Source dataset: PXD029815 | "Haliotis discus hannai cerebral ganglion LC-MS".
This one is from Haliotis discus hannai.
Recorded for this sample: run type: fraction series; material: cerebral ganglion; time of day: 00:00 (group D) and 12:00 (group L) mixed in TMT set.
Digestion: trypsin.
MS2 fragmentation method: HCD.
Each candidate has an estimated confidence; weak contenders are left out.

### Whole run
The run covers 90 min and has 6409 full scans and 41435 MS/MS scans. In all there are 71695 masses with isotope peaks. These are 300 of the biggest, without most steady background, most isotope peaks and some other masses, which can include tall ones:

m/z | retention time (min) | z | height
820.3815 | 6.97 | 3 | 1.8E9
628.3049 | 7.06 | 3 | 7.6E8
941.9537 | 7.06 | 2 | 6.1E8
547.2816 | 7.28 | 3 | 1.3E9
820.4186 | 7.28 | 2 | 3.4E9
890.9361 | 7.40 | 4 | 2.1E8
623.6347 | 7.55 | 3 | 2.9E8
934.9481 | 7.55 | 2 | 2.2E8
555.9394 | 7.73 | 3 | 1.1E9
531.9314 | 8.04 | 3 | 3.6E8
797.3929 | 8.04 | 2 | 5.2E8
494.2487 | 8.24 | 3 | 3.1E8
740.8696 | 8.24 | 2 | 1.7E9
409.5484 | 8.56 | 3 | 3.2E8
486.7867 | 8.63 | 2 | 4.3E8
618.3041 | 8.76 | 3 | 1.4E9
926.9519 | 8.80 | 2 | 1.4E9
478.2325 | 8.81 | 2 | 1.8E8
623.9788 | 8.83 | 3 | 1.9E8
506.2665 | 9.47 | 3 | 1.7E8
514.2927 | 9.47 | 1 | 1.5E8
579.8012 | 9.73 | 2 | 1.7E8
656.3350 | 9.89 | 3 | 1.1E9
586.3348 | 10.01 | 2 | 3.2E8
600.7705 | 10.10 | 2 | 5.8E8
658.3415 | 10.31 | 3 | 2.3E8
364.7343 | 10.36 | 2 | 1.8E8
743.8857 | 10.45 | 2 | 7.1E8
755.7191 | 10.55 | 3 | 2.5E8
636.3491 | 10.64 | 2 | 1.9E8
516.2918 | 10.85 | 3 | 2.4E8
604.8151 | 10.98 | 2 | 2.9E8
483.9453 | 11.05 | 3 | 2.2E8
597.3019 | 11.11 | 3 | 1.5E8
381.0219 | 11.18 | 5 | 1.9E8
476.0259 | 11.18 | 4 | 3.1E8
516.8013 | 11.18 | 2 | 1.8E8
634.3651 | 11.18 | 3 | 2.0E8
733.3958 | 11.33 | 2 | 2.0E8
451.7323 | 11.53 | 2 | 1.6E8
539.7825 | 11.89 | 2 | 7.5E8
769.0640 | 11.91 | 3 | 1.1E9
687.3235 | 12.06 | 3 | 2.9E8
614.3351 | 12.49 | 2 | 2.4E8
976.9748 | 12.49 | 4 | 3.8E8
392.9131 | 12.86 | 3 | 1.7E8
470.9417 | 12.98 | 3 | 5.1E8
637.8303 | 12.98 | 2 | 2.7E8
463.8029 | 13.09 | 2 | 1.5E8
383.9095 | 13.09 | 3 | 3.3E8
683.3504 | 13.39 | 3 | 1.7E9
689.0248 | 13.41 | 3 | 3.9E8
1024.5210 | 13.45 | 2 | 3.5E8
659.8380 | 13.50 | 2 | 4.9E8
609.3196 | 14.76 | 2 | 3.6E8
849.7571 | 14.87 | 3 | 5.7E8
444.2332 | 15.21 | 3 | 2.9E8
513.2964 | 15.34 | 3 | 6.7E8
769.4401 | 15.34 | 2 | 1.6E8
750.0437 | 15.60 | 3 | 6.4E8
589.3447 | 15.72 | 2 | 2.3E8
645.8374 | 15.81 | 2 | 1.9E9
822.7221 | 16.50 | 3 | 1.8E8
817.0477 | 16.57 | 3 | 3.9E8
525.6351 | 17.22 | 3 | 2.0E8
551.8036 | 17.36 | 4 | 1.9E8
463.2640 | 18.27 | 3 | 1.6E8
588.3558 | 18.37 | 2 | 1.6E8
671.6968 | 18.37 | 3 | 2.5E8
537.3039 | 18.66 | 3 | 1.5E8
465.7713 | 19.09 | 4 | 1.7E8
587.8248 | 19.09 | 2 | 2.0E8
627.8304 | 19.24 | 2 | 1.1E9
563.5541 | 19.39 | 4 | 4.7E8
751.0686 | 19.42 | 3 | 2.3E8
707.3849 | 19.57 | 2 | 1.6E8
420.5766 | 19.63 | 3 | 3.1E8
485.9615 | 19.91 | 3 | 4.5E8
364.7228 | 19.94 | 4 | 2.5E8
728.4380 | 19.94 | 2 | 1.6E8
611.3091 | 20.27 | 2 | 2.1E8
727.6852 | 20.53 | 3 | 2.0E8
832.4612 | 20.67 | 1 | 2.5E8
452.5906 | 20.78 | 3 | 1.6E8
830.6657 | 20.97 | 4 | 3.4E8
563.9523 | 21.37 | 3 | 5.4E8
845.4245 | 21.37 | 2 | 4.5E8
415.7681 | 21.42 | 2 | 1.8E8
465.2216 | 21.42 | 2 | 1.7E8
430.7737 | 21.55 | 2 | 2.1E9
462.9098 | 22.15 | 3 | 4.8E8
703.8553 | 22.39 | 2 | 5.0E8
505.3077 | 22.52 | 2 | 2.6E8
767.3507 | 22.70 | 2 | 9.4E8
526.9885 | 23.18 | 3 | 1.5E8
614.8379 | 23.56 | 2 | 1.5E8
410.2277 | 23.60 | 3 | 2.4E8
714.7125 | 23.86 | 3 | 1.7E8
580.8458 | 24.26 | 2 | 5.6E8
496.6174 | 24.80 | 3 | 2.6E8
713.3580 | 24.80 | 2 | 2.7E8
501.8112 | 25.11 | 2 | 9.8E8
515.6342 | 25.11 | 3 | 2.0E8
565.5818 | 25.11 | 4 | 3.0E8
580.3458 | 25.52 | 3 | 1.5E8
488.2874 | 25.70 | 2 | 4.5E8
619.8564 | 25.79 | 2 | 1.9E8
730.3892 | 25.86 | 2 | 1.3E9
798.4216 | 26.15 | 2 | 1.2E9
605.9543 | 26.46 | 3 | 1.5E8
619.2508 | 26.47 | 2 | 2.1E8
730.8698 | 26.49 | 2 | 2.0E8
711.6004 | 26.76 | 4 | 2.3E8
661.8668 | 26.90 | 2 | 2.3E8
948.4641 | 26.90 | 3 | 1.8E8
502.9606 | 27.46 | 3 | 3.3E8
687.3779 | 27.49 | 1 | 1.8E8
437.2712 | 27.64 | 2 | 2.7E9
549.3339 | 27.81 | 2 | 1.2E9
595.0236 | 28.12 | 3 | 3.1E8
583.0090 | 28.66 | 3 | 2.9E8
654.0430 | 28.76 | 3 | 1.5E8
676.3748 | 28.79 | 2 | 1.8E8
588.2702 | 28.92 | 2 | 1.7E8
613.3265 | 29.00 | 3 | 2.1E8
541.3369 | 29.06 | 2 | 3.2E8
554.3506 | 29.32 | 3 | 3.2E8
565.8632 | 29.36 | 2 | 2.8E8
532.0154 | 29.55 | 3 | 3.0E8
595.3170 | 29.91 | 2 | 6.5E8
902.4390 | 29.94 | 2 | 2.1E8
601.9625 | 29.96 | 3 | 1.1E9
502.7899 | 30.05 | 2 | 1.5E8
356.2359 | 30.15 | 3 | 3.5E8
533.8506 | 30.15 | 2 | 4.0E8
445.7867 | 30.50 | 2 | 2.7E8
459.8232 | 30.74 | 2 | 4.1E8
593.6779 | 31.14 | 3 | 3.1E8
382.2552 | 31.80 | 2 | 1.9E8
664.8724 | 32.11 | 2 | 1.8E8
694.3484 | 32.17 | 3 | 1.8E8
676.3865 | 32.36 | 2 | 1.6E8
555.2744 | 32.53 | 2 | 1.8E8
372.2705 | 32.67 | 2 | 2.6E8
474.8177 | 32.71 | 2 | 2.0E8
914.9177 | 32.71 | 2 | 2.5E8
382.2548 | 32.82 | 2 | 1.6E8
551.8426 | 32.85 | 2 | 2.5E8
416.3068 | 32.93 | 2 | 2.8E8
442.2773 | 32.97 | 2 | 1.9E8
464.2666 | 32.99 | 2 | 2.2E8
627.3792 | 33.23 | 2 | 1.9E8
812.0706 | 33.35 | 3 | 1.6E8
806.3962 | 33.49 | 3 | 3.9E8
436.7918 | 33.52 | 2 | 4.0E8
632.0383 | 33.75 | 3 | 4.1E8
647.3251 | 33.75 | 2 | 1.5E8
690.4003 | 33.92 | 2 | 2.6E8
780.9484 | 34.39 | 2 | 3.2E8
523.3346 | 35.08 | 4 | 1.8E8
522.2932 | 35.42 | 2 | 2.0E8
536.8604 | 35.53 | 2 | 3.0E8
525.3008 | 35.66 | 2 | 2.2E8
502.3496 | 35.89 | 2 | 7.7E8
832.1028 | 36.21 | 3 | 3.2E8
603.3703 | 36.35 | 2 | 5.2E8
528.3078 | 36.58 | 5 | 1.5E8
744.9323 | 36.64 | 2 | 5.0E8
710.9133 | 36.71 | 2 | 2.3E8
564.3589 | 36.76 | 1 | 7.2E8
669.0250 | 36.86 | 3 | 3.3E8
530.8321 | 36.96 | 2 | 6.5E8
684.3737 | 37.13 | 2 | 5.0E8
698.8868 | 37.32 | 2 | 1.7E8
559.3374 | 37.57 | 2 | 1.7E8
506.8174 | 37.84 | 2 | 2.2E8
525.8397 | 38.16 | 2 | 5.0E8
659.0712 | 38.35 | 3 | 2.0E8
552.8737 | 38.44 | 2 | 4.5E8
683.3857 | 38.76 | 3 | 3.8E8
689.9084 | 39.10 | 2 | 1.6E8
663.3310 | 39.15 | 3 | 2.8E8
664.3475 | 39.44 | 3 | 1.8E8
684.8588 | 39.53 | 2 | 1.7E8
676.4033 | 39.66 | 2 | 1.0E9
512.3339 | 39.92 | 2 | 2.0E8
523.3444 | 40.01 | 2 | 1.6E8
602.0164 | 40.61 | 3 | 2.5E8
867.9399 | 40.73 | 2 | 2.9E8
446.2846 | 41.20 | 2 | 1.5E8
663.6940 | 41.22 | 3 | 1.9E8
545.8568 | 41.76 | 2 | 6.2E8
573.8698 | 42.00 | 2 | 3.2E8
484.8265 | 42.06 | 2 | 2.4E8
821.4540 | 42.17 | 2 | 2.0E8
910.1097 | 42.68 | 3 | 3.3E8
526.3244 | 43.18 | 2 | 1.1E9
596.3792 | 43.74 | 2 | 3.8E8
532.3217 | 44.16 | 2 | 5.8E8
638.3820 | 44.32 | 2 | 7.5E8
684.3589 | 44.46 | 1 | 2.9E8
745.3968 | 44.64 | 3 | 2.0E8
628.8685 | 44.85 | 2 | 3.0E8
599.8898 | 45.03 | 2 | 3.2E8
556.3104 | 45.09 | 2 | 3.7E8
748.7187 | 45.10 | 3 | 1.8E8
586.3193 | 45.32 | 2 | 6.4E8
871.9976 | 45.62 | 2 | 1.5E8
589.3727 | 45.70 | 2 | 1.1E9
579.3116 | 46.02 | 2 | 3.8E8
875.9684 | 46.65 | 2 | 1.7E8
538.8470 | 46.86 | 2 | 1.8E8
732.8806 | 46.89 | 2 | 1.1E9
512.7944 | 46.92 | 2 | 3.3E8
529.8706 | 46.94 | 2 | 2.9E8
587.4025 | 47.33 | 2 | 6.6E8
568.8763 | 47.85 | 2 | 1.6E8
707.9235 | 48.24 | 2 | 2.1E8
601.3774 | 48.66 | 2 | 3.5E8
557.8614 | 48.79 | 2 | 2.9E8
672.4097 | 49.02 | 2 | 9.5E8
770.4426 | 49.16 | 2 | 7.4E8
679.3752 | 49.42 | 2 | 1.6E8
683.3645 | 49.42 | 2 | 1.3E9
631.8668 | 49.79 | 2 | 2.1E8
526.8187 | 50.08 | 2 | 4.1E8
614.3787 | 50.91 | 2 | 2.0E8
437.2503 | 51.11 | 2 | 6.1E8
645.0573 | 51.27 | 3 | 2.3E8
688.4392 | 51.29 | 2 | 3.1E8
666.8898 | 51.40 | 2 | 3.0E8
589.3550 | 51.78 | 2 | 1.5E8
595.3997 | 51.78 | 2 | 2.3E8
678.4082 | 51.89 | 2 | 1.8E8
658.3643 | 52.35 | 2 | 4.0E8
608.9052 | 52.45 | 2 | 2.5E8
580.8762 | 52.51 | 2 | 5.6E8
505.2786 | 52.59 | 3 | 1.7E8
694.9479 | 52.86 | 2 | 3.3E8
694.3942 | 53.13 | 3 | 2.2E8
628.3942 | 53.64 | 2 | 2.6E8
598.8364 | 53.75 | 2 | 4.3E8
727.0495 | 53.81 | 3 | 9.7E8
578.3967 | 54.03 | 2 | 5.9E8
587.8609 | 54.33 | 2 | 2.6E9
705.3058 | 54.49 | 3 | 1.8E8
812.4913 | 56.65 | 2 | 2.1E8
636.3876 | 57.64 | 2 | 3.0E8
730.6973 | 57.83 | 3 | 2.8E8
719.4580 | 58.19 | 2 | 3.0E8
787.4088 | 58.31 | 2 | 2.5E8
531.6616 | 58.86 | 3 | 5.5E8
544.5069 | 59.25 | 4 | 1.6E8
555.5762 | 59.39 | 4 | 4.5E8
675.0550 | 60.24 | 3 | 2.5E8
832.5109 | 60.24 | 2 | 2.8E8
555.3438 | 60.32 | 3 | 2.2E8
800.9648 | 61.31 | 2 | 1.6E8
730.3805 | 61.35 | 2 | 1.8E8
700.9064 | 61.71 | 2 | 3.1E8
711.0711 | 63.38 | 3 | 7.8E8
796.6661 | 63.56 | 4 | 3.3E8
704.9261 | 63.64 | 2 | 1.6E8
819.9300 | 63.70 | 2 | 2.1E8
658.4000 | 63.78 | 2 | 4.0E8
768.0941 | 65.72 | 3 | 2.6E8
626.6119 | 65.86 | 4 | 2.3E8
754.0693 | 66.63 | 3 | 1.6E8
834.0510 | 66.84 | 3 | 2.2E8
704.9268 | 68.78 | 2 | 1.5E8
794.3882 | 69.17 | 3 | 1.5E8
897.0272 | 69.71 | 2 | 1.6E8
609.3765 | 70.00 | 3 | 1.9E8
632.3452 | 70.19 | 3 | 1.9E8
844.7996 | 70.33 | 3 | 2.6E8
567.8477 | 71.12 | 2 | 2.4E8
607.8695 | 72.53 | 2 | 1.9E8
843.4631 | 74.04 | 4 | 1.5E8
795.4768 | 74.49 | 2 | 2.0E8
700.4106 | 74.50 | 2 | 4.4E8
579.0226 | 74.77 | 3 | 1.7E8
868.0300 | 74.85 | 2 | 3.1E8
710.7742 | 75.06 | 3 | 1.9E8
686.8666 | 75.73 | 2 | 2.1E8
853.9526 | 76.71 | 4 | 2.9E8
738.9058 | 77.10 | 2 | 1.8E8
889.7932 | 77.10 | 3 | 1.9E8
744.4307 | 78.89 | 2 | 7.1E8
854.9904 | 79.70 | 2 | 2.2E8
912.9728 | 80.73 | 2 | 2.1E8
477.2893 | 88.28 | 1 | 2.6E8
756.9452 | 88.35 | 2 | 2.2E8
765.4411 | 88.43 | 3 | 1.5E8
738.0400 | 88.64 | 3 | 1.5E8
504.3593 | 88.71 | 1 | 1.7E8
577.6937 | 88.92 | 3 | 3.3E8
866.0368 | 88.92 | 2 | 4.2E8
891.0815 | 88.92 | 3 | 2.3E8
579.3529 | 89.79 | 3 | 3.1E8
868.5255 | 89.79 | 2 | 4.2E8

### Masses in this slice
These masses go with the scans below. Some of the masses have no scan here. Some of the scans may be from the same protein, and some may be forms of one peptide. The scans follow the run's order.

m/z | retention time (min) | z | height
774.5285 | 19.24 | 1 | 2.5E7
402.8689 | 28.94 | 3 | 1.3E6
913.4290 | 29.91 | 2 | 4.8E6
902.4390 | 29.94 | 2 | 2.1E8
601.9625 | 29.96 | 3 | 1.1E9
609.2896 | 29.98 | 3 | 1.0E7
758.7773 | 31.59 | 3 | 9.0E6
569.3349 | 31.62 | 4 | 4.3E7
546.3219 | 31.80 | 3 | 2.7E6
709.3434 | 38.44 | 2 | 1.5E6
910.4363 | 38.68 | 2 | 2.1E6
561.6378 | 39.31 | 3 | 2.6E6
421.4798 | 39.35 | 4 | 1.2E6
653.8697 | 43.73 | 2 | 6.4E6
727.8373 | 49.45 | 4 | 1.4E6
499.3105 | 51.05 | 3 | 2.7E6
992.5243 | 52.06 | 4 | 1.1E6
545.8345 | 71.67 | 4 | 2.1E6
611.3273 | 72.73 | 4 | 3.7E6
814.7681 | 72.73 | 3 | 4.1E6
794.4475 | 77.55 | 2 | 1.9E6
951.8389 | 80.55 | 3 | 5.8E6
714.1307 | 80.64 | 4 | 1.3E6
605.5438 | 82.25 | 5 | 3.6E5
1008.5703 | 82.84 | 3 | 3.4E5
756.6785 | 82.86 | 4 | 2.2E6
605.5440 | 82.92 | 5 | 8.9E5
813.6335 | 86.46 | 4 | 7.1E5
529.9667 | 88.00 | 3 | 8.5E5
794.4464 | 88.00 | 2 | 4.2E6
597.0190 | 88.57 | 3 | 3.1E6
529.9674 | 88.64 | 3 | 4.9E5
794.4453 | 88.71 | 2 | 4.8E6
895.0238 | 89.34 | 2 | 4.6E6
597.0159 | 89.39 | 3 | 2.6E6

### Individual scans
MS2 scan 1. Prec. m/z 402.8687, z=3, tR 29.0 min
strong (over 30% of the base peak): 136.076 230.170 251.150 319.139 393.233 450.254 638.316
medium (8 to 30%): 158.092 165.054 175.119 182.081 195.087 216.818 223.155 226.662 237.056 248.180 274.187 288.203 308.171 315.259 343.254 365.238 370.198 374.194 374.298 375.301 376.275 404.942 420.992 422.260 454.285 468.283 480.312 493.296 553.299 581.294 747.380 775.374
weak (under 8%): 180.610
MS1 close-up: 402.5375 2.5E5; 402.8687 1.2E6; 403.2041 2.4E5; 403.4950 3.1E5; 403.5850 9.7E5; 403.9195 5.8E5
Candidate: [TMT6plex]-YGMGHLHY (firm, 99%)
Protein: Hemocyanin type 1 (A0A7R6RYX0, Haliotis discus)
Annotation: 182.081 y1, 319.139 y2, 393.233 b1, 450.254 b2, 581.294 b3, 638.316 b4, 775.374 b5, 365.238 a1, 422.260 a2, 553.299 a3, 747.380 a5, 195.087 int(GH), 223.155 int(HL-CO), 251.150 int(HL), 308.171 int(GHL), 136.076 imm. Y, 230.170 whole tag

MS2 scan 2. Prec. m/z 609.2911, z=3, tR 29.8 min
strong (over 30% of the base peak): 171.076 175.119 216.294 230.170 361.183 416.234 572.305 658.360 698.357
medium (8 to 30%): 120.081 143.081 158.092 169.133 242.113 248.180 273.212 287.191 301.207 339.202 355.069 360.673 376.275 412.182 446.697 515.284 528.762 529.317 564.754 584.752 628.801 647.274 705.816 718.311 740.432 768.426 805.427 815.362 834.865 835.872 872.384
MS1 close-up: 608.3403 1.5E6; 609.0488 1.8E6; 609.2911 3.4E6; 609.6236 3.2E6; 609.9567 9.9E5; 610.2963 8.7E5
Candidate: [TMT6plex]-ADIEFEGDGVHTER, carrying a sodium ion in place of a proton (+21.982 Da) at an undetermined site (good, 90%)
Protein: Hemocyanin type 1 (A0A7R6RYX0, Haliotis discus)
Annotation: 175.119 y1, 698.357 y6, 446.697 y8 2+, 584.752 y10 2+, 705.816 y12 2+, 301.207 b1, 416.234 b2, 529.317 b3, 658.360 b4, 805.427 b5, 158.092 y1-NH3, 273.212 a1, 120.081 imm. F, 230.170 whole tag

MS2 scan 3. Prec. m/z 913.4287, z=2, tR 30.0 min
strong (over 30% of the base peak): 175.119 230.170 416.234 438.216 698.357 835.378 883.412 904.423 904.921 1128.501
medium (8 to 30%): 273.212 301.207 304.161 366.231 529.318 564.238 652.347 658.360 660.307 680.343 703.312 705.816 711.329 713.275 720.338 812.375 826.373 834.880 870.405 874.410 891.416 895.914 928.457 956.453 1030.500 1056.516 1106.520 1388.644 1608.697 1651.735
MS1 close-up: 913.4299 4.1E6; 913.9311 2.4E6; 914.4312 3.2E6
The same neutral mass as scan 2, in a different charge state and at about the same time. A modification may sit on another residue here, which would move the fragments between the two sites. Recurring here: that scan's b1, b2, b3, b4, y1, y6 and y12 2+.
Candidate: [TMT6plex]-ADIEFEGDGVHTER with a sodium ion in place of a proton (+21.982 Da) (unlocalised) (good, 90%)
Protein: Hemocyanin type 1 (A0A7R6RYX0, Haliotis discus)
Annotation: 175.119 y1, 304.161 y2, 698.357 y6, 870.405 y8, 705.816 y12 2+, 301.207 b1, 416.234 b2, 529.318 b3, 658.360 b4, 956.453 b6, 1128.501 b8, 711.329 b11 2+, 1651.735 b13, 826.373 b13 2+, 680.343 y6-H2O, 273.212 a1, 928.457 a6, 904.423 precursor-H2O 2+, 904.921 precursor-NH3 2+, 230.170 whole tag

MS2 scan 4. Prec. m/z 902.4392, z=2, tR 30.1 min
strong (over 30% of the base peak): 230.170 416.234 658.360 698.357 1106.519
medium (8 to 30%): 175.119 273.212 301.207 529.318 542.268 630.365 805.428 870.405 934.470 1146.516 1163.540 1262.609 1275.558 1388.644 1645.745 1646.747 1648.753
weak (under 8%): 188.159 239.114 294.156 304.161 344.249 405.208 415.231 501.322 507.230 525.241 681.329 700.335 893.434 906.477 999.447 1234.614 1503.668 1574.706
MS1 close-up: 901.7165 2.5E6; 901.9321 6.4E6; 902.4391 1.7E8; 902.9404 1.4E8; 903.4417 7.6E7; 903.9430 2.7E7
Relative to scan 3, this peptide measures about 21.98 Da lighter. Shared peaks include that scan's b1, b2, b3, b4, y1, y2, y6 and y8. Shifted by that mass, divided by the ion's charge: scan 3's b6 to 934.470, b8 to 1106.519, b11 2+ to 700.335.
Candidate: [TMT6plex]-ADIEFEGDGVHTER (firm, 99%)
Protein: Hemocyanin type 1 (A0A7R6RYX0, Haliotis discus)
Annotation: 175.119 y1, 304.161 y2, 405.208 y3, 542.268 y4, 698.357 y6, 870.405 y8, 999.447 y9, 1146.516 y10, 1275.558 y11, 1388.644 y12, 1503.668 y13, 301.207 b1, 416.234 b2, 529.318 b3, 658.360 b4, 805.428 b5, 934.470 b6, 1106.519 b8, 1163.540 b9, 1262.609 b10, 700.335 b11 2+, 525.241 y4-NH3, 681.329 y6-NH3, 273.212 a1, 501.322 a3, 630.365 a4, 906.477 a6, 1234.614 a10, 893.434 precursor-H2O 2+, 239.114 int(HT), 294.156 int(GVH), 230.170 whole tag

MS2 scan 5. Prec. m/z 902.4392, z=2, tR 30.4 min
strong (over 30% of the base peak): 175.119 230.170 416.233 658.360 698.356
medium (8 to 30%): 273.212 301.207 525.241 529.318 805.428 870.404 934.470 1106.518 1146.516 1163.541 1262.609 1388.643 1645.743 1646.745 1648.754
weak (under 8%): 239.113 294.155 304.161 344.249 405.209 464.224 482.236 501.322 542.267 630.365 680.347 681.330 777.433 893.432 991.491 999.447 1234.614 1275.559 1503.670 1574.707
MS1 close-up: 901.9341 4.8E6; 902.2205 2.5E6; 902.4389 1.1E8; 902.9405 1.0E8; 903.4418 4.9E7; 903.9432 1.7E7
Same precursor as scan 4 and at about the same time. Shared peaks include scan 4's y4, y6, y8, y9, y10, y11, y12 and y13.
Candidate: [TMT6plex]-ADIEFEGDGVHTER (firm, 99%)
Protein: Hemocyanin type 1 (A0A7R6RYX0, Haliotis discus)
Annotation: 175.119 y1, 304.161 y2, 405.209 y3, 542.267 y4, 698.356 y6, 870.404 y8, 999.447 y9, 1146.516 y10, 1275.559 y11, 1388.643 y12, 1503.670 y13, 301.207 b1, 416.233 b2, 529.318 b3, 658.360 b4, 805.428 b5, 934.470 b6, 991.491 b7, 1106.518 b8, 1163.541 b9, 1262.609 b10, 525.241 y4-NH3, 680.347 y6-H2O, 681.330 y6-NH3, 273.212 a1, 501.322 a3, 630.365 a4, 777.433 a5, 1234.614 a10, 893.432 precursor-H2O 2+, 239.113 int(HT), 294.155 int(GVH), 230.170 whole tag

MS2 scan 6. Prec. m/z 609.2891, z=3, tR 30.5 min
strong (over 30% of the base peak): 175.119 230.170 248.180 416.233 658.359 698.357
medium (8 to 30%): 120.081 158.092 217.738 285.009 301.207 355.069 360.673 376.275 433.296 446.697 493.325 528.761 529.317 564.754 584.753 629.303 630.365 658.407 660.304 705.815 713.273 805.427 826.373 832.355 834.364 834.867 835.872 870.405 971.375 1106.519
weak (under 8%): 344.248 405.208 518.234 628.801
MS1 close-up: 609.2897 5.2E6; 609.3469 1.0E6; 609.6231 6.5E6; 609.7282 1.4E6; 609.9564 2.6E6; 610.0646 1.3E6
Same neutral mass as scan 3, in a different charge state and at about the same time. A modification may sit on another residue here, which would move the fragments between the two sites. Recurring here: scan 3's b1, b2, b3, b4, b13 2+, y1, y6 and y12 2+.
Candidate: [TMT6plex]-ADIEFEGDGVHTER plus a sodium ion in place of a proton (+21.982 Da), site not determined (good, 90%)
Protein: Hemocyanin type 1 (A0A7R6RYX0, Haliotis discus)
Annotation: 175.119 y1, 405.208 y3, 698.357 y6, 446.697 y8 2+, 584.753 y10 2+, 705.815 y12 2+, 301.207 b1, 416.233 b2, 529.317 b3, 658.359 b4, 805.427 b5, 826.373 b13 2+, 158.092 y1-NH3, 630.365 a4, 120.081 imm. F, 230.170 whole tag

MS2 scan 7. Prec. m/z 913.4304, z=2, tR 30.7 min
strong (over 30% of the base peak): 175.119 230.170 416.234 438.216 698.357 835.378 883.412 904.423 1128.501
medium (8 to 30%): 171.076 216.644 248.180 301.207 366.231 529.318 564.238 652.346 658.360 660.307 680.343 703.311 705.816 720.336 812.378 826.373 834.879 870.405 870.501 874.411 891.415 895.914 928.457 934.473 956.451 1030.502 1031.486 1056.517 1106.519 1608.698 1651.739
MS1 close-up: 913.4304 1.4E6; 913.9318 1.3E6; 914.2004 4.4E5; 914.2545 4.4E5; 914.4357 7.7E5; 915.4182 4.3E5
The same neutral mass as scan 6, in a different charge state and at about the same time. A modification may sit on another residue here, which would move the fragments between the two sites. Recurring here: that scan's b1, b2, b3, b4, b13 2+, y1, y6 and y12 2+.
Candidate: [TMT6plex]-ADIEFEGDGVHTER with a sodium ion in place of a proton (+21.982 Da); the site is not settled (good, 90%)
Protein: Hemocyanin type 1 (A0A7R6RYX0, Haliotis discus)
Annotation: 175.119 y1, 698.357 y6, 870.405 y8, 705.816 y12 2+, 301.207 b1, 416.234 b2, 529.318 b3, 658.360 b4, 956.451 b6, 1128.501 b8, 1651.739 b13, 826.373 b13 2+, 680.343 y6-H2O, 928.457 a6, 904.423 precursor-H2O 2+, 230.170 whole tag

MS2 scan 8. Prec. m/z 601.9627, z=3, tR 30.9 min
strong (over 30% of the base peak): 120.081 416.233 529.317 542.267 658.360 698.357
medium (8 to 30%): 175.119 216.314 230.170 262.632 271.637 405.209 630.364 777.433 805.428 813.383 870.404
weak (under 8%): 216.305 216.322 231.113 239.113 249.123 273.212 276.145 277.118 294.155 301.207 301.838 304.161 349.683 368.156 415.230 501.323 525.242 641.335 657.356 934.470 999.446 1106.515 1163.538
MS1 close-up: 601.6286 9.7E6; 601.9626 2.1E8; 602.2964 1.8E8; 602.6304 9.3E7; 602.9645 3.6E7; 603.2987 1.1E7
The same neutral mass as scan 4, at another charge. The peaks in common include scan 4's b9, y1, y2, y3, y4, y6, y8 and y9.
Candidate: [TMT6plex]-ADIEFEGDGVHTER (firm, 99%)
Protein: Hemocyanin type 1 (A0A7R6RYX0, Haliotis discus)
Annotation: 175.119 y1, 304.161 y2, 405.209 y3, 542.267 y4, 271.637 y4 2+, 641.335 y5, 698.357 y6, 349.683 y6 2+, 813.383 y7, 870.404 y8, 999.446 y9, 301.207 b1, 416.233 b2, 529.317 b3, 658.360 b4, 805.428 b5, 934.470 b6, 1106.515 b8, 1163.538 b9, 525.242 y4-NH3, 262.632 y4-H2O 2+, 273.212 a1, 501.323 a3, 630.364 a4, 777.433 a5, 239.113 int(HT), 249.123 int(EF-CO), 277.118 int(EF), 294.155 int(GVH), 368.156 int(HTE), 120.081 imm. F, 230.170 whole tag

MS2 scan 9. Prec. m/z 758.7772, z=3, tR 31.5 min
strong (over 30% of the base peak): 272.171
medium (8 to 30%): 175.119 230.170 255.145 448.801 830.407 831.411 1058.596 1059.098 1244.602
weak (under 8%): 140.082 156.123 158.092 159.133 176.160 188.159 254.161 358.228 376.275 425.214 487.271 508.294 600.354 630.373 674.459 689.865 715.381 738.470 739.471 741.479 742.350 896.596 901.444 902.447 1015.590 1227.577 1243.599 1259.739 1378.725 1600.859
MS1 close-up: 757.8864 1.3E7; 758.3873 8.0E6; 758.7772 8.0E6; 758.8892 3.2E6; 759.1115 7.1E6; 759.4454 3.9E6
Candidate: [TMT6plex]-SK[TMT6plex]PEDTFDYK[TMT6plex]K[TMT6plex] (fair, 65%); alternatively none of these (speculative, 35%)
Protein: Hemocyanin type 1 (A0A7R6RYX0, Haliotis discus), if the peptide is right
Annotation: 376.275 y1, 896.596 y3, 448.801 y3 2+, 1259.739 y6, 630.373 y6 2+, 1600.859 y9, 674.459 b2, 1015.590 b5, 508.294 b5 2+, 1378.725 b8, 689.865 b8 2+, 230.170 whole tag

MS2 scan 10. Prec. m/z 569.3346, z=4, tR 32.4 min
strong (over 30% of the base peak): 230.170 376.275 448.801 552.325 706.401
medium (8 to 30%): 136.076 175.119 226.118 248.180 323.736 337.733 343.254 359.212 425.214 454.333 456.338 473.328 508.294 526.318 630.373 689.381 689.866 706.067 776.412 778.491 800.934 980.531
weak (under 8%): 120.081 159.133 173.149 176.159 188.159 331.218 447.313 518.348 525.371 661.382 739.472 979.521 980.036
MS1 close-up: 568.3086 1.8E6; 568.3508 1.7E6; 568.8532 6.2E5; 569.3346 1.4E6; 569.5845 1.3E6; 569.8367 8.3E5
Candidate: [TMT6plex]-SK[TMT6plex]PEDTFDYK[TMT6plex]K[TMT6plex] (fair, 65%); alternatively none of these (speculative, 35%)
Protein: Hemocyanin type 1 (A0A7R6RYX0, Haliotis discus), if the peptide is right
Annotation: 376.275 y1, 448.801 y3 2+, 630.373 y6 2+, 800.934 y9 2+, 337.733 b2 2+, 508.294 b5 2+, 689.866 b8 2+, 120.081 imm. F, 136.076 imm. Y, 230.170 whole tag

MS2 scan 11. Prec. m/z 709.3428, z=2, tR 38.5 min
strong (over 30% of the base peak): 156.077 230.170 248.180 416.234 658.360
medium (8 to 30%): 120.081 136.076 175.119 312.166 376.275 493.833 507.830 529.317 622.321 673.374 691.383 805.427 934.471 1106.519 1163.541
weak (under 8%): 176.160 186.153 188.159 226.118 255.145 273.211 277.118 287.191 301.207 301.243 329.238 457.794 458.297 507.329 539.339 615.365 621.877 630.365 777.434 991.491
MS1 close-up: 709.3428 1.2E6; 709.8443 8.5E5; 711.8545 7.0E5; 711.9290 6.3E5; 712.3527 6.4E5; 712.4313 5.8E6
Compared with scan 4, the neutral mass is about 386.19 Da lighter. Shared peaks include scan 4's b1, b2, b3, b4, b5, b6, b8 and b9. Moved by the same mass: that scan's y4 to 156.077 (y1 here), y6 to 312.166 (y3 here).
Candidate: [TMT6plex]-ADIEFEGDGVH (firm, 99%)
Protein: Hemocyanin type 1 (A0A7R6RYX0, Haliotis discus)
Annotation: 156.077 y1, 255.145 y2, 312.166 y3, 301.207 b1, 416.234 b2, 529.317 b3, 658.360 b4, 805.427 b5, 934.471 b6, 991.491 b7, 1106.519 b8, 1163.541 b9, 273.211 a1, 630.365 a4, 777.434 a5, 277.118 int(EF), 120.081 imm. F, 230.170 whole tag

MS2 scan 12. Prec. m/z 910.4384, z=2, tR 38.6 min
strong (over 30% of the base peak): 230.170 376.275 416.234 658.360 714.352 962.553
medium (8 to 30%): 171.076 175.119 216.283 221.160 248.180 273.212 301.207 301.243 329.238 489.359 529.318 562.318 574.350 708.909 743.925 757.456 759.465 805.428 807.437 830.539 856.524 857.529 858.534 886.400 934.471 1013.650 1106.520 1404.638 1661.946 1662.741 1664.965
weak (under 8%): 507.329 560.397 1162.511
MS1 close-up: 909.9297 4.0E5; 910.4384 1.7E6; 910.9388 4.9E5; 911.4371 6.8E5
Compared with scan 8, this peptide measures about 16.00 Da heavier. Recurring here: that scan's b1, b2, b3, b4, b5, b6, b8 and y1. Shifted by that mass: scan 8's y6 to 714.352, y8 to 886.400.
Candidate: [TMT6plex]-ADIEFEGDGVH[Oxidation]TER (fair, 70%); alternatively none of these (speculative, 30%)
Protein: Hemocyanin type 1 (A0A7R6RYX0, Haliotis discus), if the peptide is right
Annotation: 175.119 y1, 714.352 y6, 886.400 y8, 1162.511 y10, 1404.638 y12, 301.207 b1, 416.234 b2, 529.318 b3, 658.360 b4, 805.428 b5, 934.471 b6, 1106.520 b8, 273.212 a1, 230.170 whole tag

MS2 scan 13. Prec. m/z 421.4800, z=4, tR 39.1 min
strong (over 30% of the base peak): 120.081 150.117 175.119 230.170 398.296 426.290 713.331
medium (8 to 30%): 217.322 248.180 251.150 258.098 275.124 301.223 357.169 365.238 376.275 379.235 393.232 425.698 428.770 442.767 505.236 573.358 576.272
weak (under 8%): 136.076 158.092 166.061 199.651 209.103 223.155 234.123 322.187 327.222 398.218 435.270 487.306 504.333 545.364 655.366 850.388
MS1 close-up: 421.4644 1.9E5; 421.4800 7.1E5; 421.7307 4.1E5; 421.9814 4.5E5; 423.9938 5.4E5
Candidate: [TMT6plex]-PVFFLHHANTDR (firm, 99%)
Protein: Hemocyanin type 1 (A0A7R6RYX0, Haliotis discus)
Annotation: 175.119 y1, 505.236 y4, 576.272 y5, 713.331 y6, 357.169 y6 2+, 850.388 y7, 425.698 y7 2+, 327.222 b1, 426.290 b2, 573.358 b3, 158.092 y1-NH3, 398.296 a2, 545.364 a3, 209.103 int(HA), 223.155 int(LH-CO), 251.150 int(LH), 275.124 int(HH), 398.218 int(FLH), 120.081 imm. F, 230.170 whole tag

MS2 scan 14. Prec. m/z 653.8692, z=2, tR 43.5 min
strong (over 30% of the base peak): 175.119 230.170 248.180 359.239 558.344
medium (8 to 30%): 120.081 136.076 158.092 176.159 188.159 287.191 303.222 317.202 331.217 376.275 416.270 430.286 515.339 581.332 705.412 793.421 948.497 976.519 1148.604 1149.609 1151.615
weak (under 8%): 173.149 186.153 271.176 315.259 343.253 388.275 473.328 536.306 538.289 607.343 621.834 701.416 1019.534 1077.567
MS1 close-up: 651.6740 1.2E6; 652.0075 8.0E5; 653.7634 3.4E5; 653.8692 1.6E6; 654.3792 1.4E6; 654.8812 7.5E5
Candidate: [TMT6plex]-TVQFQDALR (firm, 99%)
Protein: Hemocyanin type 1 (A0A7R6RYX0, Haliotis discus)
Annotation: 175.119 y1, 359.239 y3, 976.519 y8, 331.217 b1, 430.286 b2, 558.344 b3, 705.412 b4, 948.497 b6, 1019.534 b7, 158.092 y1-NH3, 271.176 y2-NH3, 303.222 a1, 120.081 imm. F, 230.170 whole tag

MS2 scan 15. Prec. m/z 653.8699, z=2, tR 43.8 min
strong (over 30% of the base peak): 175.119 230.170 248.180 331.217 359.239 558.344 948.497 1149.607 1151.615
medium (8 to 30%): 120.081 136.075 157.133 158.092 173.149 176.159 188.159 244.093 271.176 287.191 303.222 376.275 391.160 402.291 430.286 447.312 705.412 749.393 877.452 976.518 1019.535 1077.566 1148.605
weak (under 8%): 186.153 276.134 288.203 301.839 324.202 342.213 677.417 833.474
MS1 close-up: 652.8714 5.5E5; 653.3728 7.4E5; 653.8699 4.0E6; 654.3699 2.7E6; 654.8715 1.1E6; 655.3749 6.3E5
The same precursor as scan 14 and at about the same time. The peaks in common include scan 14's b2, b3, b4, b6, b7, y1, y3 and y8.
Candidate: [TMT6plex]-TVQFQDALR (firm, 99%)
Protein: Hemocyanin type 1 (A0A7R6RYX0, Haliotis discus)
Annotation: 175.119 y1, 288.203 y2, 359.239 y3, 749.393 y6, 877.452 y7, 976.518 y8, 331.217 b1, 430.286 b2, 558.344 b3, 705.412 b4, 833.474 b5, 948.497 b6, 1019.535 b7, 158.092 y1-NH3, 271.176 y2-NH3, 342.213 y3-NH3, 303.222 a1, 402.291 a2, 677.417 a4, 244.093 int(QD), 276.134 int(QF), 391.160 int(FQD), 120.081 imm. F, 230.170 whole tag

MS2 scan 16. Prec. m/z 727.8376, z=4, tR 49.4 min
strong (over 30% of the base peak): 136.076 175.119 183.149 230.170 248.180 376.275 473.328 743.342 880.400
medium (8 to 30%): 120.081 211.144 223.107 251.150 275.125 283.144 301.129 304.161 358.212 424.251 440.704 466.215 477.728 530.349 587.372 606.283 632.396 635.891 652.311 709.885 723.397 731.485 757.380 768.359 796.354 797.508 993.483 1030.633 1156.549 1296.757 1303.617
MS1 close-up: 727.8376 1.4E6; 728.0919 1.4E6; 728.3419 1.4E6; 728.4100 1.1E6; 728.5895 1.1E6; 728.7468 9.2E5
Candidate: YGMGHLHYASYDPIFYIHHSQTDR (good, 90%)
Protein: Hemocyanin type 1 (A0A7R6RYX0, Haliotis discus)
Annotation: 175.119 y1, 606.283 y5, 743.342 y6, 880.400 y7, 440.704 y7 2+, 993.483 y8, 1156.549 y9, 1303.617 y10, 652.311 y10 2+, 757.380 y12 2+, 796.354 b7, 768.359 b19 3+, 183.149 int(PI-CO), 211.144 int(PI), 251.150 int(HL), 275.125 int(HH), 301.129 int(HY), 358.212 int(PIF), 120.081 imm. F, 136.076 imm. Y

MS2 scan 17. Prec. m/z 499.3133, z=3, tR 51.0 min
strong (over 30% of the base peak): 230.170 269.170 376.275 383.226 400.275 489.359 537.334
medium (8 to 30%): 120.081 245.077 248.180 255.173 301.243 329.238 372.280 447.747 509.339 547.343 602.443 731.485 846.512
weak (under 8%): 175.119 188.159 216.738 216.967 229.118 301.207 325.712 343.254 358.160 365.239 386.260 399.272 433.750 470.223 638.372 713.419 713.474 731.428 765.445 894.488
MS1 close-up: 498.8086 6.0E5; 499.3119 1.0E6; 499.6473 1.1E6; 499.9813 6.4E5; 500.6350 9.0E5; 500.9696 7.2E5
Candidate: [TMT6plex]-VAHIDELIK[TMT6plex] (firm, 99%)
Protein: Hemocyanin type 1 (A0A7R6RYX0, Haliotis discus)
Annotation: 376.275 y1, 489.359 y2, 602.443 y3, 731.485 y4, 846.512 y5, 329.238 b1, 400.275 b2, 537.334 b3, 269.170 b3 2+, 325.712 b4 2+, 765.445 b5, 383.226 b5 2+, 894.488 b6, 447.747 b6 2+, 713.474 y4-H2O, 301.243 a1, 372.280 a2, 509.339 a3, 229.118 int(ID), 245.077 int(DE), 358.160 int(IDE), 230.170 whole tag

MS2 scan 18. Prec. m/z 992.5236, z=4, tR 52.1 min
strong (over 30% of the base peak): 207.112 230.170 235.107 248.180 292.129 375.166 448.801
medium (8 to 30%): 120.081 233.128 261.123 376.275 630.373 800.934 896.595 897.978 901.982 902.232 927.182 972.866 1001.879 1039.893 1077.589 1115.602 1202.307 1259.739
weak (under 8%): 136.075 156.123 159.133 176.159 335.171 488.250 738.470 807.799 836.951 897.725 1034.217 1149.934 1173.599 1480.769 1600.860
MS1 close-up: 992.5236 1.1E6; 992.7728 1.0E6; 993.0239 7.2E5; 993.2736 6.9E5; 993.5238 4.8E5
Candidate: [TMT6plex]-SFGAPYNLNSHTQEFSK[TMT6plex]PEDTFDYK[TMT6plex]K[TMT6plex] (tentative, 60%); alternatively none of these (tentative, 40%)
Protein: Hemocyanin type 1 (A0A7R6RYX0, Haliotis discus), if the peptide is right
Annotation: 376.275 y1, 896.595 y3, 448.801 y3 2+, 1259.739 y6, 630.373 y6 2+, 1600.860 y9, 800.934 y9 2+, 375.166 int(PYN), 488.250 int(PYNL), 120.081 imm. F, 136.075 imm. Y, 230.170 whole tag

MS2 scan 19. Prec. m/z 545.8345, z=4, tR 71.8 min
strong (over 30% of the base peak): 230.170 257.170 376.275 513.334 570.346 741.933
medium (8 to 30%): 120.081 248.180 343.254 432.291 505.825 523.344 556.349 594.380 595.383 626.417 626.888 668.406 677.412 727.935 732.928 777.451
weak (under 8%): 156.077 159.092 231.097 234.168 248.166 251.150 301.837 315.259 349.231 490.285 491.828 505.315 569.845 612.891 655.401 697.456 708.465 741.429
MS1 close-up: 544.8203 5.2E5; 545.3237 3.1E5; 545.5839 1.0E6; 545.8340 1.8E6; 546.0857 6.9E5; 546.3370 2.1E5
Candidate: [TMT6plex]-LYK[TMT6plex]FEITEALHK[TMT6plex] with an M+1 precursor (firm, 99%)
Protein: Hemocyanin type 1 (A0A7R6RYX0, Haliotis discus)
Annotation: 376.275 y1, 513.334 y2, 257.170 y2 2+, 626.417 y3, 697.456 y4, 349.231 y4 2+, 343.254 b1, 432.291 b3 2+, 505.825 b4 2+, 570.346 b5 2+, 626.888 b6 2+, 677.412 b7 2+, 741.933 b8 2+, 777.451 b9 2+, 668.406 b7-H2O 2+, 732.928 b8-H2O 2+, 315.259 a1, 231.097 int(TE), 251.150 int(LH), 120.081 imm. F, 230.170 whole tag

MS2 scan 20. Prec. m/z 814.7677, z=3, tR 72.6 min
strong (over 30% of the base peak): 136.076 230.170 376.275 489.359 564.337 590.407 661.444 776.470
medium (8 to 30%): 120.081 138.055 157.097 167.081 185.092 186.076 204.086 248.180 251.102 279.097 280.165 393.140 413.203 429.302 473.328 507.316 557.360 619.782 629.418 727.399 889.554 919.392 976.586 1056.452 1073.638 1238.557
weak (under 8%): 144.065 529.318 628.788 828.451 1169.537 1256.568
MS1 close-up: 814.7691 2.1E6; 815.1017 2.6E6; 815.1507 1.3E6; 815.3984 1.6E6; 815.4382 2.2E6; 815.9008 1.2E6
Candidate: YDNLEFHHLSIPSLDATLK[TMT6plex] (firm, 99%)
Protein: Hemocyanin type 1 (A0A7R6RYX0, Haliotis discus)
Annotation: 376.275 y1, 489.359 y2, 590.407 y3, 661.444 y4, 776.470 y5, 889.554 y6, 976.586 y7, 1073.638 y8, 279.097 b2, 393.140 b3, 919.392 b7, 1056.452 b8, 1169.537 b9, 1256.568 b10, 628.788 b10 2+, 1238.557 b10-H2O, 619.782 b10-H2O 2+, 251.102 a2, 157.097 int(PS-CO), 167.081 int(PS-H2O), 185.092 int(PS), 413.203 int(PSLD), 120.081 imm. F, 136.076 imm. Y, 230.170 whole tag

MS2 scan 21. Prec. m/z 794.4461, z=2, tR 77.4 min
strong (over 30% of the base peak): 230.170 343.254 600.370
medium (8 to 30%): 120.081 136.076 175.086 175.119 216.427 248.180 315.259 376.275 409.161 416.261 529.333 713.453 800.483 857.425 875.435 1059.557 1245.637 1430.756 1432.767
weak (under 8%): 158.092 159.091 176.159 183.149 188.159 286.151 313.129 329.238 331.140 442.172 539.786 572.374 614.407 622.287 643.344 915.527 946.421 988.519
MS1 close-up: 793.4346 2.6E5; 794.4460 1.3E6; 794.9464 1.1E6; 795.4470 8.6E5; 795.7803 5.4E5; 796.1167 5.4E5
Candidate: [TMT6plex]-LWAIW[Oxidation]QELQR (good, 90%)
Protein: Hemocyanin type 1 (A0A7R6RYX0, Haliotis discus)
Annotation: 175.119 y1, 416.261 y3, 875.435 y6, 988.519 y7, 1059.557 y8, 1245.637 y9, 343.254 b1, 529.333 b2, 600.370 b3, 713.453 b4, 915.527 b5, 158.092 y1-NH3, 286.151 y2-NH3, 857.425 y6-H2O, 315.259 a1, 572.374 a3, 331.140 int(W[Oxidation]Q), 159.091 imm. W, 230.170 whole tag

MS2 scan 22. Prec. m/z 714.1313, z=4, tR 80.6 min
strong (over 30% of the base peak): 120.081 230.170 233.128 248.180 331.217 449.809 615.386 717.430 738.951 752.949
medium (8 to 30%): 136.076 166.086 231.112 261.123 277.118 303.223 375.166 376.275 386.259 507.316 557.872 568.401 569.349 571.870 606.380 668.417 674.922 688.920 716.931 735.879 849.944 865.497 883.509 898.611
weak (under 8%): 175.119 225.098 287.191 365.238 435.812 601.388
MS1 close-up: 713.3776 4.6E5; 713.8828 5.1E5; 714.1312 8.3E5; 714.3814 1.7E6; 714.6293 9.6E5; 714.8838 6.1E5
Candidate: [TMT6plex]-TPLK[TMT6plex]PFSFGAPYNLNSHTQEF (good, 90%)
Protein: Hemocyanin type 1 (A0A7R6RYX0, Haliotis discus)
Annotation: 166.086 y1, 331.217 b1, 898.611 b4, 449.809 b4 2+, 571.870 b6 2+, 615.386 b7 2+, 688.920 b8 2+, 717.430 b9 2+, 752.949 b10 2+, 277.118 y2-H2O, 606.380 b7-H2O 2+, 303.223 a1, 225.098 int(SH), 233.128 int(PY-CO), 261.123 int(PY), 375.166 int(PYN), 568.401 int(PLK[TMT6plex]), 120.081 imm. F, 136.076 imm. Y, 230.170 whole tag

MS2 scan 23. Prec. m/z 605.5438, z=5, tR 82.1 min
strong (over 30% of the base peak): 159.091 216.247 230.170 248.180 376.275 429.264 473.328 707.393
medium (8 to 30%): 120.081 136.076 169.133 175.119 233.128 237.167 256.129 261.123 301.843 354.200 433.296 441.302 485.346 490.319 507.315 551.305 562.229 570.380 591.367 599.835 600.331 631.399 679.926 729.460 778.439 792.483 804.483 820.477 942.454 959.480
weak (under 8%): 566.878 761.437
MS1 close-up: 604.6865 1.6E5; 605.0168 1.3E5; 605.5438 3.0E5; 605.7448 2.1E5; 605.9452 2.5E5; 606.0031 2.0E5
Candidate: RHGSLVGIPYWDWTK[TMT6plex]PVSELPK[TMT6plex] (tentative, 60%); alternatively none of these (tentative, 40%)
Protein: Hemocyanin type 1 (A0A7R6RYX0, Haliotis discus), if the peptide is right
Annotation: 376.275 y1, 473.328 y2, 237.167 y2 2+, 551.305 b5, 707.393 b7, 354.200 b7 2+, 820.477 b8, 792.483 a8, 562.229 int(PYWD), 136.076 imm. Y, 159.091 imm. W, 230.170 whole tag

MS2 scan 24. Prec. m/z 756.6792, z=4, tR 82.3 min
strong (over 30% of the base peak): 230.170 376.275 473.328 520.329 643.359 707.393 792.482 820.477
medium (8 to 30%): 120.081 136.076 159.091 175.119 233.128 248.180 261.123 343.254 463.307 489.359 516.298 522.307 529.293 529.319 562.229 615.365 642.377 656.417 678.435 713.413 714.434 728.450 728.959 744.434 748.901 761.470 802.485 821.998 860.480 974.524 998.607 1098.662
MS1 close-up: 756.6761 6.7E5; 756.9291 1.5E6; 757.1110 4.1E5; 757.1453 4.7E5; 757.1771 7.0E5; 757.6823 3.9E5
Candidate: RHGSLVGIPYWDWTK[TMT6plex]PVSELPK[TMT6plex] (good, 90%)
Protein: Hemocyanin type 1 (A0A7R6RYX0, Haliotis discus)
Annotation: 376.275 y1, 473.328 y2, 802.485 y5, 998.607 y7, 678.435 y8 2+, 728.959 y9 2+, 821.998 y10 2+, 707.393 b7, 820.477 b8, 792.482 a8, 562.229 int(PYWD), 136.076 imm. Y, 159.091 imm. W, 230.170 whole tag

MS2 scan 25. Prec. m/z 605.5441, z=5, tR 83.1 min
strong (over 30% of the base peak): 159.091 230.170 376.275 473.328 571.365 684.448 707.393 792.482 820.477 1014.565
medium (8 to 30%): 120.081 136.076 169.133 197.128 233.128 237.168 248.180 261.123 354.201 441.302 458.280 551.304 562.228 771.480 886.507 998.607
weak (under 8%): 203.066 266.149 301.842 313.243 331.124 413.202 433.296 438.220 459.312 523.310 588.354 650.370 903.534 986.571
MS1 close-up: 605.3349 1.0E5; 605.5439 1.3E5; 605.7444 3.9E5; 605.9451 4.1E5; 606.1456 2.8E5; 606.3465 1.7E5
Same neutral mass as scan 24, in a different charge state. The peaks in common include scan 24's b7, b8, y1, y2 and y7.
Candidate: RHGSLVGIPYWDWTK[TMT6plex]PVSELPK[TMT6plex] (good, 90%)
Protein: Hemocyanin type 1 (A0A7R6RYX0, Haliotis discus)
Annotation: 376.275 y1, 473.328 y2, 237.168 y2 2+, 998.607 y7, 438.220 b4, 551.304 b5, 650.370 b6, 707.393 b7, 354.201 b7 2+, 820.477 b8, 523.310 a5, 792.482 a8, 169.133 int(PV-CO), 197.128 int(PV), 233.128 int(PY-CO), 261.123 int(PY), 413.202 int(PVSE), 441.302 int(TK[TMT6plex]-H2O), 459.312 int(TK[TMT6plex]), 562.228 int(PYWD), 136.076 imm. Y, 159.091 imm. W, 230.170 whole tag

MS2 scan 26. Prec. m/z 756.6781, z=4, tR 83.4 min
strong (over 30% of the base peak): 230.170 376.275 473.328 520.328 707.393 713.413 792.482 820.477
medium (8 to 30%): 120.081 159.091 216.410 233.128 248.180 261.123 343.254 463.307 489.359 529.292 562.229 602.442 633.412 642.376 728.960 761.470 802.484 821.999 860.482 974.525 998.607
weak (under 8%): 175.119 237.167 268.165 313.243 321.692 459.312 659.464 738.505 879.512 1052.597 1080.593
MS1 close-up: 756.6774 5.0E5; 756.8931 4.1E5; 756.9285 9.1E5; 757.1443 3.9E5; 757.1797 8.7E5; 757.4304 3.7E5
The same neutral mass as scan 25, in a different charge state and at about the same time. Shared peaks include that scan's b7, b8, y1, y2, y2 2+ and y7.
Candidate: RHGSLVGIPYWDWTK[TMT6plex]PVSELPK[TMT6plex] (good, 90%)
Protein: Hemocyanin type 1 (A0A7R6RYX0, Haliotis discus)
Annotation: 376.275 y1, 473.328 y2, 237.167 y2 2+, 802.484 y5, 998.607 y7, 728.960 y9 2+, 821.999 y10 2+, 879.512 y11 2+, 707.393 b7, 820.477 b8, 1080.593 b10, 792.482 a8, 1052.597 a10, 268.165 int(GIP), 562.229 int(PYWD), 159.091 imm. W, 230.170 whole tag

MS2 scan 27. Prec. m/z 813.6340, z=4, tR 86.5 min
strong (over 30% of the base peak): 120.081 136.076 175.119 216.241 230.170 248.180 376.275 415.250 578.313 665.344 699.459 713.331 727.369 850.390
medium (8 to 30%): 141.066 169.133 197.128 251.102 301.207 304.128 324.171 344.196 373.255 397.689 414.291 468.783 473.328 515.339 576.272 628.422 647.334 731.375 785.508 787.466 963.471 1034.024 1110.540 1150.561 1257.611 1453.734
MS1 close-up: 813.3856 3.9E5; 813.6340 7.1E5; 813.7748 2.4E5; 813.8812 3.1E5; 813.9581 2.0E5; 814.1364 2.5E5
Candidate: [TMT6plex]-GQYSMSSLEYSAFDPVFFLHHANTDR with an M+3 precursor (good, 90%)
Protein: Hemocyanin type 1 (A0A7R6RYX0, Haliotis discus)
Annotation: 175.119 y1, 576.272 y5, 713.331 y6, 850.390 y7, 963.471 y8, 1110.540 y9, 1257.611 y10, 1453.734 y12, 727.369 y12 2+, 415.250 b2, 578.313 b3, 665.344 b4, 647.334 b4-H2O, 344.196 int(PVF), 120.081 imm. F, 136.076 imm. Y, 230.170 whole tag

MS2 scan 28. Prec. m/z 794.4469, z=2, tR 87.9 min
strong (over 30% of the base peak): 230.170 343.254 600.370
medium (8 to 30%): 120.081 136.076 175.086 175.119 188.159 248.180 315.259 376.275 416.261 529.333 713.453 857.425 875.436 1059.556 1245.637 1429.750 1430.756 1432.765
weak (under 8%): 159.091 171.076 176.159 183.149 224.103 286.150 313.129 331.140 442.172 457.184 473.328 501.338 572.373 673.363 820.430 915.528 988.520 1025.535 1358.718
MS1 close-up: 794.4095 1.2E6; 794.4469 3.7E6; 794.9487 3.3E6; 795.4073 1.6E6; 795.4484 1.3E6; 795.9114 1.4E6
Same precursor as scan 21, but 11 min later. The peaks in common include that scan's b4, b5, y1, y3, y6, y7, y8 and y9.
Candidate: [TMT6plex]-LWAIW[Oxidation]QELQR (good, 90%)
Protein: Hemocyanin type 1 (A0A7R6RYX0, Haliotis discus)
Annotation: 175.119 y1, 416.261 y3, 673.363 y5, 875.436 y6, 988.520 y7, 1059.556 y8, 1245.637 y9, 343.254 b1, 529.333 b2, 600.370 b3, 713.453 b4, 915.528 b5, 286.150 y2-NH3, 857.425 y6-H2O, 315.259 a1, 501.338 a2, 572.373 a3, 331.140 int(W[Oxidation]Q), 159.091 imm. W, 230.170 whole tag

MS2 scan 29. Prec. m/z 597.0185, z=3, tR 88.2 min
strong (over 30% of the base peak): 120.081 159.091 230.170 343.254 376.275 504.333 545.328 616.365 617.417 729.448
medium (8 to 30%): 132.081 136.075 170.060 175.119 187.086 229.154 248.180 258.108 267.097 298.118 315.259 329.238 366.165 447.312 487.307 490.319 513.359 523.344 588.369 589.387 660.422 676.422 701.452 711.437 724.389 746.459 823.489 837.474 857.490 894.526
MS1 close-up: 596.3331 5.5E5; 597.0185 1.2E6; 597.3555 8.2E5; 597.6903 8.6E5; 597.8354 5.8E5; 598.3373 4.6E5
Candidate: [TMT6plex]-IW[Oxidation]AIWQELQK[TMT6plex] (good, 90%)
Protein: Hemocyanin type 1 (A0A7R6RYX0, Haliotis discus)
Annotation: 376.275 y1, 504.333 y2, 617.417 y3, 746.459 y4, 343.254 b1, 545.328 b2, 616.365 b3, 729.448 b4, 487.307 y2-NH3, 857.490 y5-NH3, 711.437 b4-H2O, 315.259 a1, 588.369 a3, 701.452 a4, 258.108 int(QE), 159.091 imm. W, 230.170 whole tag

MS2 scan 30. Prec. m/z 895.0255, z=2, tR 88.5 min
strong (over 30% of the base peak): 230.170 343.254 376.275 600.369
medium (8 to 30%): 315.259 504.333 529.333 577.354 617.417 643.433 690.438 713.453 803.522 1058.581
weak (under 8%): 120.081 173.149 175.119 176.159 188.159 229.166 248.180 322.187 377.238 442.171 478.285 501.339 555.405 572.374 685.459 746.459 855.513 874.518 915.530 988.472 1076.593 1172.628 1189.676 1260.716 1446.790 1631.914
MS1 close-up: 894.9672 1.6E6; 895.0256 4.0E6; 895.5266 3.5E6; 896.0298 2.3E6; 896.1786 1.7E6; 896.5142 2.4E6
The same neutral mass as scan 29, at another charge and at about the same time. A modification may sit on another residue here, which would move the fragments between the two sites. Recurring here: that scan's b1, y1, y2, y3 and y4.
Candidate: [TMT6plex]-IWAIW[Oxidation]QELQK[TMT6plex] (good, 90%)
Protein: Hemocyanin type 1 (A0A7R6RYX0, Haliotis discus)
Annotation: 376.275 y1, 504.333 y2, 617.417 y3, 746.459 y4, 874.518 y5, 1076.593 y6, 1189.676 y7, 1260.716 y8, 1446.790 y9, 343.254 b1, 529.333 b2, 600.369 b3, 713.453 b4, 915.530 b5, 1172.628 b7, 1058.581 y6-H2O, 315.259 a1, 501.339 a2, 572.374 a3, 685.459 a4, 230.170 whole tag

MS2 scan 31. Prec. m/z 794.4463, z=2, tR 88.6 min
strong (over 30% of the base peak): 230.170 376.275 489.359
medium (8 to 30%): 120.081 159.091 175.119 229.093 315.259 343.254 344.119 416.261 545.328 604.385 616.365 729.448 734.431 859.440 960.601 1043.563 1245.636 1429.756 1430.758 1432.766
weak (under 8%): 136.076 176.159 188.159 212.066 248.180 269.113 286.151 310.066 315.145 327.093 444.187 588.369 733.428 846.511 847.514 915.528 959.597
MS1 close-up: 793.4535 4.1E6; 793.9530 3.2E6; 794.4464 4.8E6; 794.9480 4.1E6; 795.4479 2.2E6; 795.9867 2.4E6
Same precursor as scan 21, but 11 min later. A modification may sit on another residue here, which would move the fragments between the two sites. Shared peaks include scan 21's b1, b5, y1, y3 and y9.
Candidate: [TMT6plex]-LW[Oxidation]AIWQELQR (good, 90%)
Protein: Hemocyanin type 1 (A0A7R6RYX0, Haliotis discus)
Annotation: 175.119 y1, 416.261 y3, 859.440 y6, 1043.563 y8, 1245.636 y9, 343.254 b1, 545.328 b2, 616.365 b3, 729.448 b4, 915.528 b5, 286.151 y2-NH3, 315.259 a1, 588.369 a3, 444.187 int(WQE), 159.091 imm. W, 230.170 whole tag

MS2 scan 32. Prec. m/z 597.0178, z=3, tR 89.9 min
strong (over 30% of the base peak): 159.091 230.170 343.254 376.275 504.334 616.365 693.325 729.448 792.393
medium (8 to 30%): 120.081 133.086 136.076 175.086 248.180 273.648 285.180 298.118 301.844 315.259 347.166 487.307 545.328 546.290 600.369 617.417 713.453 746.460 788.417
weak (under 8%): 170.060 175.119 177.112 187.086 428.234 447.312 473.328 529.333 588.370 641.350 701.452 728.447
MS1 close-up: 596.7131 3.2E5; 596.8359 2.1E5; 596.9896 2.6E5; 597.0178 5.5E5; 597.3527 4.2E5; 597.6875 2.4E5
The same precursor as scan 29, but 2 min later. Shared peaks include that scan's b1, b2, b3, b4, y1, y2, y3 and y4.
Candidate: [TMT6plex]-IW[Oxidation]AIWQELQK[TMT6plex] (fair, 70%); alternatively none of these (speculative, 30%)
Protein: Hemocyanin type 1 (A0A7R6RYX0, Haliotis discus), if the peptide is right
Annotation: 376.275 y1, 504.334 y2, 617.417 y3, 746.460 y4, 343.254 b1, 545.328 b2, 616.365 b3, 729.448 b4, 487.307 y2-NH3, 728.447 y4-H2O, 315.259 a1, 588.370 a3, 701.452 a4, 159.091 imm. W, 230.170 whole tag

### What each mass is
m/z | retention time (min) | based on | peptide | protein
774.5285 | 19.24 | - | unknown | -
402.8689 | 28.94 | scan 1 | [TMT6plex]-YGMGHLHY | Hemocyanin type 1 (A0A7R6RYX0)
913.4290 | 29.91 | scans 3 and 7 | [TMT6plex]-ADIEFEGDGVHTER plus a sodium ion in place of a proton (+21.982 Da), site not determined | Hemocyanin type 1 (A0A7R6RYX0)
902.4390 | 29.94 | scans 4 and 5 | [TMT6plex]-ADIEFEGDGVHTER | Hemocyanin type 1 (A0A7R6RYX0)
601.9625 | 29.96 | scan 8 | [TMT6plex]-ADIEFEGDGVHTER | Hemocyanin type 1 (A0A7R6RYX0)
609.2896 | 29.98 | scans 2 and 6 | [TMT6plex]-ADIEFEGDGVHTER + a sodium ion in place of a proton (+21.982 Da) (site open) | Hemocyanin type 1 (A0A7R6RYX0)
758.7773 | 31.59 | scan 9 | [TMT6plex]-SK[TMT6plex]PEDTFDYK[TMT6plex]K[TMT6plex] (uncertain) | Hemocyanin type 1 (A0A7R6RYX0), if the peptide is right
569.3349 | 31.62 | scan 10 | [TMT6plex]-SK[TMT6plex]PEDTFDYK[TMT6plex]K[TMT6plex] (uncertain) | Hemocyanin type 1 (A0A7R6RYX0), if the peptide is right
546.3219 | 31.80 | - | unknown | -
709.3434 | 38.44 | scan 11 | [TMT6plex]-ADIEFEGDGVH | Hemocyanin type 1 (A0A7R6RYX0)
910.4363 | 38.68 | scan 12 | [TMT6plex]-ADIEFEGDGVH[Oxidation]TER (uncertain) | Hemocyanin type 1 (A0A7R6RYX0), if the peptide is right
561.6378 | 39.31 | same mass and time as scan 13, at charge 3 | [TMT6plex]-PVFFLHHANTDR | Hemocyanin type 1 (A0A7R6RYX0)
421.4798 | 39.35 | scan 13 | [TMT6plex]-PVFFLHHANTDR | Hemocyanin type 1 (A0A7R6RYX0)
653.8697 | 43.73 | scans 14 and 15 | [TMT6plex]-TVQFQDALR | Hemocyanin type 1 (A0A7R6RYX0)
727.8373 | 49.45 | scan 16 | YGMGHLHYASYDPIFYIHHSQTDR | Hemocyanin type 1 (A0A7R6RYX0)
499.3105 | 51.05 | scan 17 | [TMT6plex]-VAHIDELIK[TMT6plex] | Hemocyanin type 1 (A0A7R6RYX0)
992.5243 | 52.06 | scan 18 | [TMT6plex]-SFGAPYNLNSHTQEFSK[TMT6plex]PEDTFDYK[TMT6plex]K[TMT6plex] (uncertain) | Hemocyanin type 1 (A0A7R6RYX0), if the peptide is right
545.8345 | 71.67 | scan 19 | [TMT6plex]-LYK[TMT6plex]FEITEALHK[TMT6plex] with an M+1 precursor | Hemocyanin type 1 (A0A7R6RYX0)
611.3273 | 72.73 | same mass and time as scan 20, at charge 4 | YDNLEFHHLSIPSLDATLK[TMT6plex] | Hemocyanin type 1 (A0A7R6RYX0)
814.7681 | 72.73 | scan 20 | YDNLEFHHLSIPSLDATLK[TMT6plex] | Hemocyanin type 1 (A0A7R6RYX0)
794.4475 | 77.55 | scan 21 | [TMT6plex]-LWAIW[Oxidation]QELQR | Hemocyanin type 1 (A0A7R6RYX0)
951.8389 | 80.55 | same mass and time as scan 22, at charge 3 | [TMT6plex]-TPLK[TMT6plex]PFSFGAPYNLNSHTQEF | Hemocyanin type 1 (A0A7R6RYX0)
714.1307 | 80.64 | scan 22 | [TMT6plex]-TPLK[TMT6plex]PFSFGAPYNLNSHTQEF | Hemocyanin type 1 (A0A7R6RYX0)
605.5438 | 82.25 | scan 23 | RHGSLVGIPYWDWTK[TMT6plex]PVSELPK[TMT6plex] (uncertain) | Hemocyanin type 1 (A0A7R6RYX0), if the peptide is right
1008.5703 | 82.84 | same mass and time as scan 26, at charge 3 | RHGSLVGIPYWDWTK[TMT6plex]PVSELPK[TMT6plex] | Hemocyanin type 1 (A0A7R6RYX0)
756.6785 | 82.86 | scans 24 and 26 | RHGSLVGIPYWDWTK[TMT6plex]PVSELPK[TMT6plex] | Hemocyanin type 1 (A0A7R6RYX0)
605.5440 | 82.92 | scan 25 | RHGSLVGIPYWDWTK[TMT6plex]PVSELPK[TMT6plex] | Hemocyanin type 1 (A0A7R6RYX0)
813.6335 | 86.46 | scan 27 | [TMT6plex]-GQYSMSSLEYSAFDPVFFLHHANTDR with an M+3 precursor | Hemocyanin type 1 (A0A7R6RYX0)
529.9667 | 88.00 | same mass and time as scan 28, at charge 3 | [TMT6plex]-LWAIW[Oxidation]QELQR | Hemocyanin type 1 (A0A7R6RYX0)
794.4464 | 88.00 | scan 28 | [TMT6plex]-LWAIW[Oxidation]QELQR | Hemocyanin type 1 (A0A7R6RYX0)
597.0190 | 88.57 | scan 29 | [TMT6plex]-IW[Oxidation]AIWQELQK[TMT6plex] | Hemocyanin type 1 (A0A7R6RYX0)
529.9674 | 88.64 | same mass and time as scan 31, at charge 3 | [TMT6plex]-LW[Oxidation]AIWQELQR | Hemocyanin type 1 (A0A7R6RYX0)
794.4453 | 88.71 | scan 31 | [TMT6plex]-LW[Oxidation]AIWQELQR | Hemocyanin type 1 (A0A7R6RYX0)
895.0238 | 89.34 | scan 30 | [TMT6plex]-IWAIW[Oxidation]QELQK[TMT6plex] | Hemocyanin type 1 (A0A7R6RYX0)
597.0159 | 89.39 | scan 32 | [TMT6plex]-IW[Oxidation]AIWQELQK[TMT6plex] (uncertain) | Hemocyanin type 1 (A0A7R6RYX0), if the peptide is right

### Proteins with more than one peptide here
- Scans 1, 2, 3, 4, 5, 6, 7, 8, 11, 13, 14, 15, 16, 17, 19, 20, 21, 22, 24, 25, 26, 27, 28, 29, 30 and 31: 14 peptides of Hemocyanin type 1 (A0A7R6RYX0, Haliotis discus). These scans cover residues 1452-1487, 1541-1559, 1620-1631, 1756-1786, 1809-1822, 1879-1912, 1930-1950 and 1976-1984 of its 3420 residues. Scans 9, 10, 12, 18, 23 and 32 may belong here too.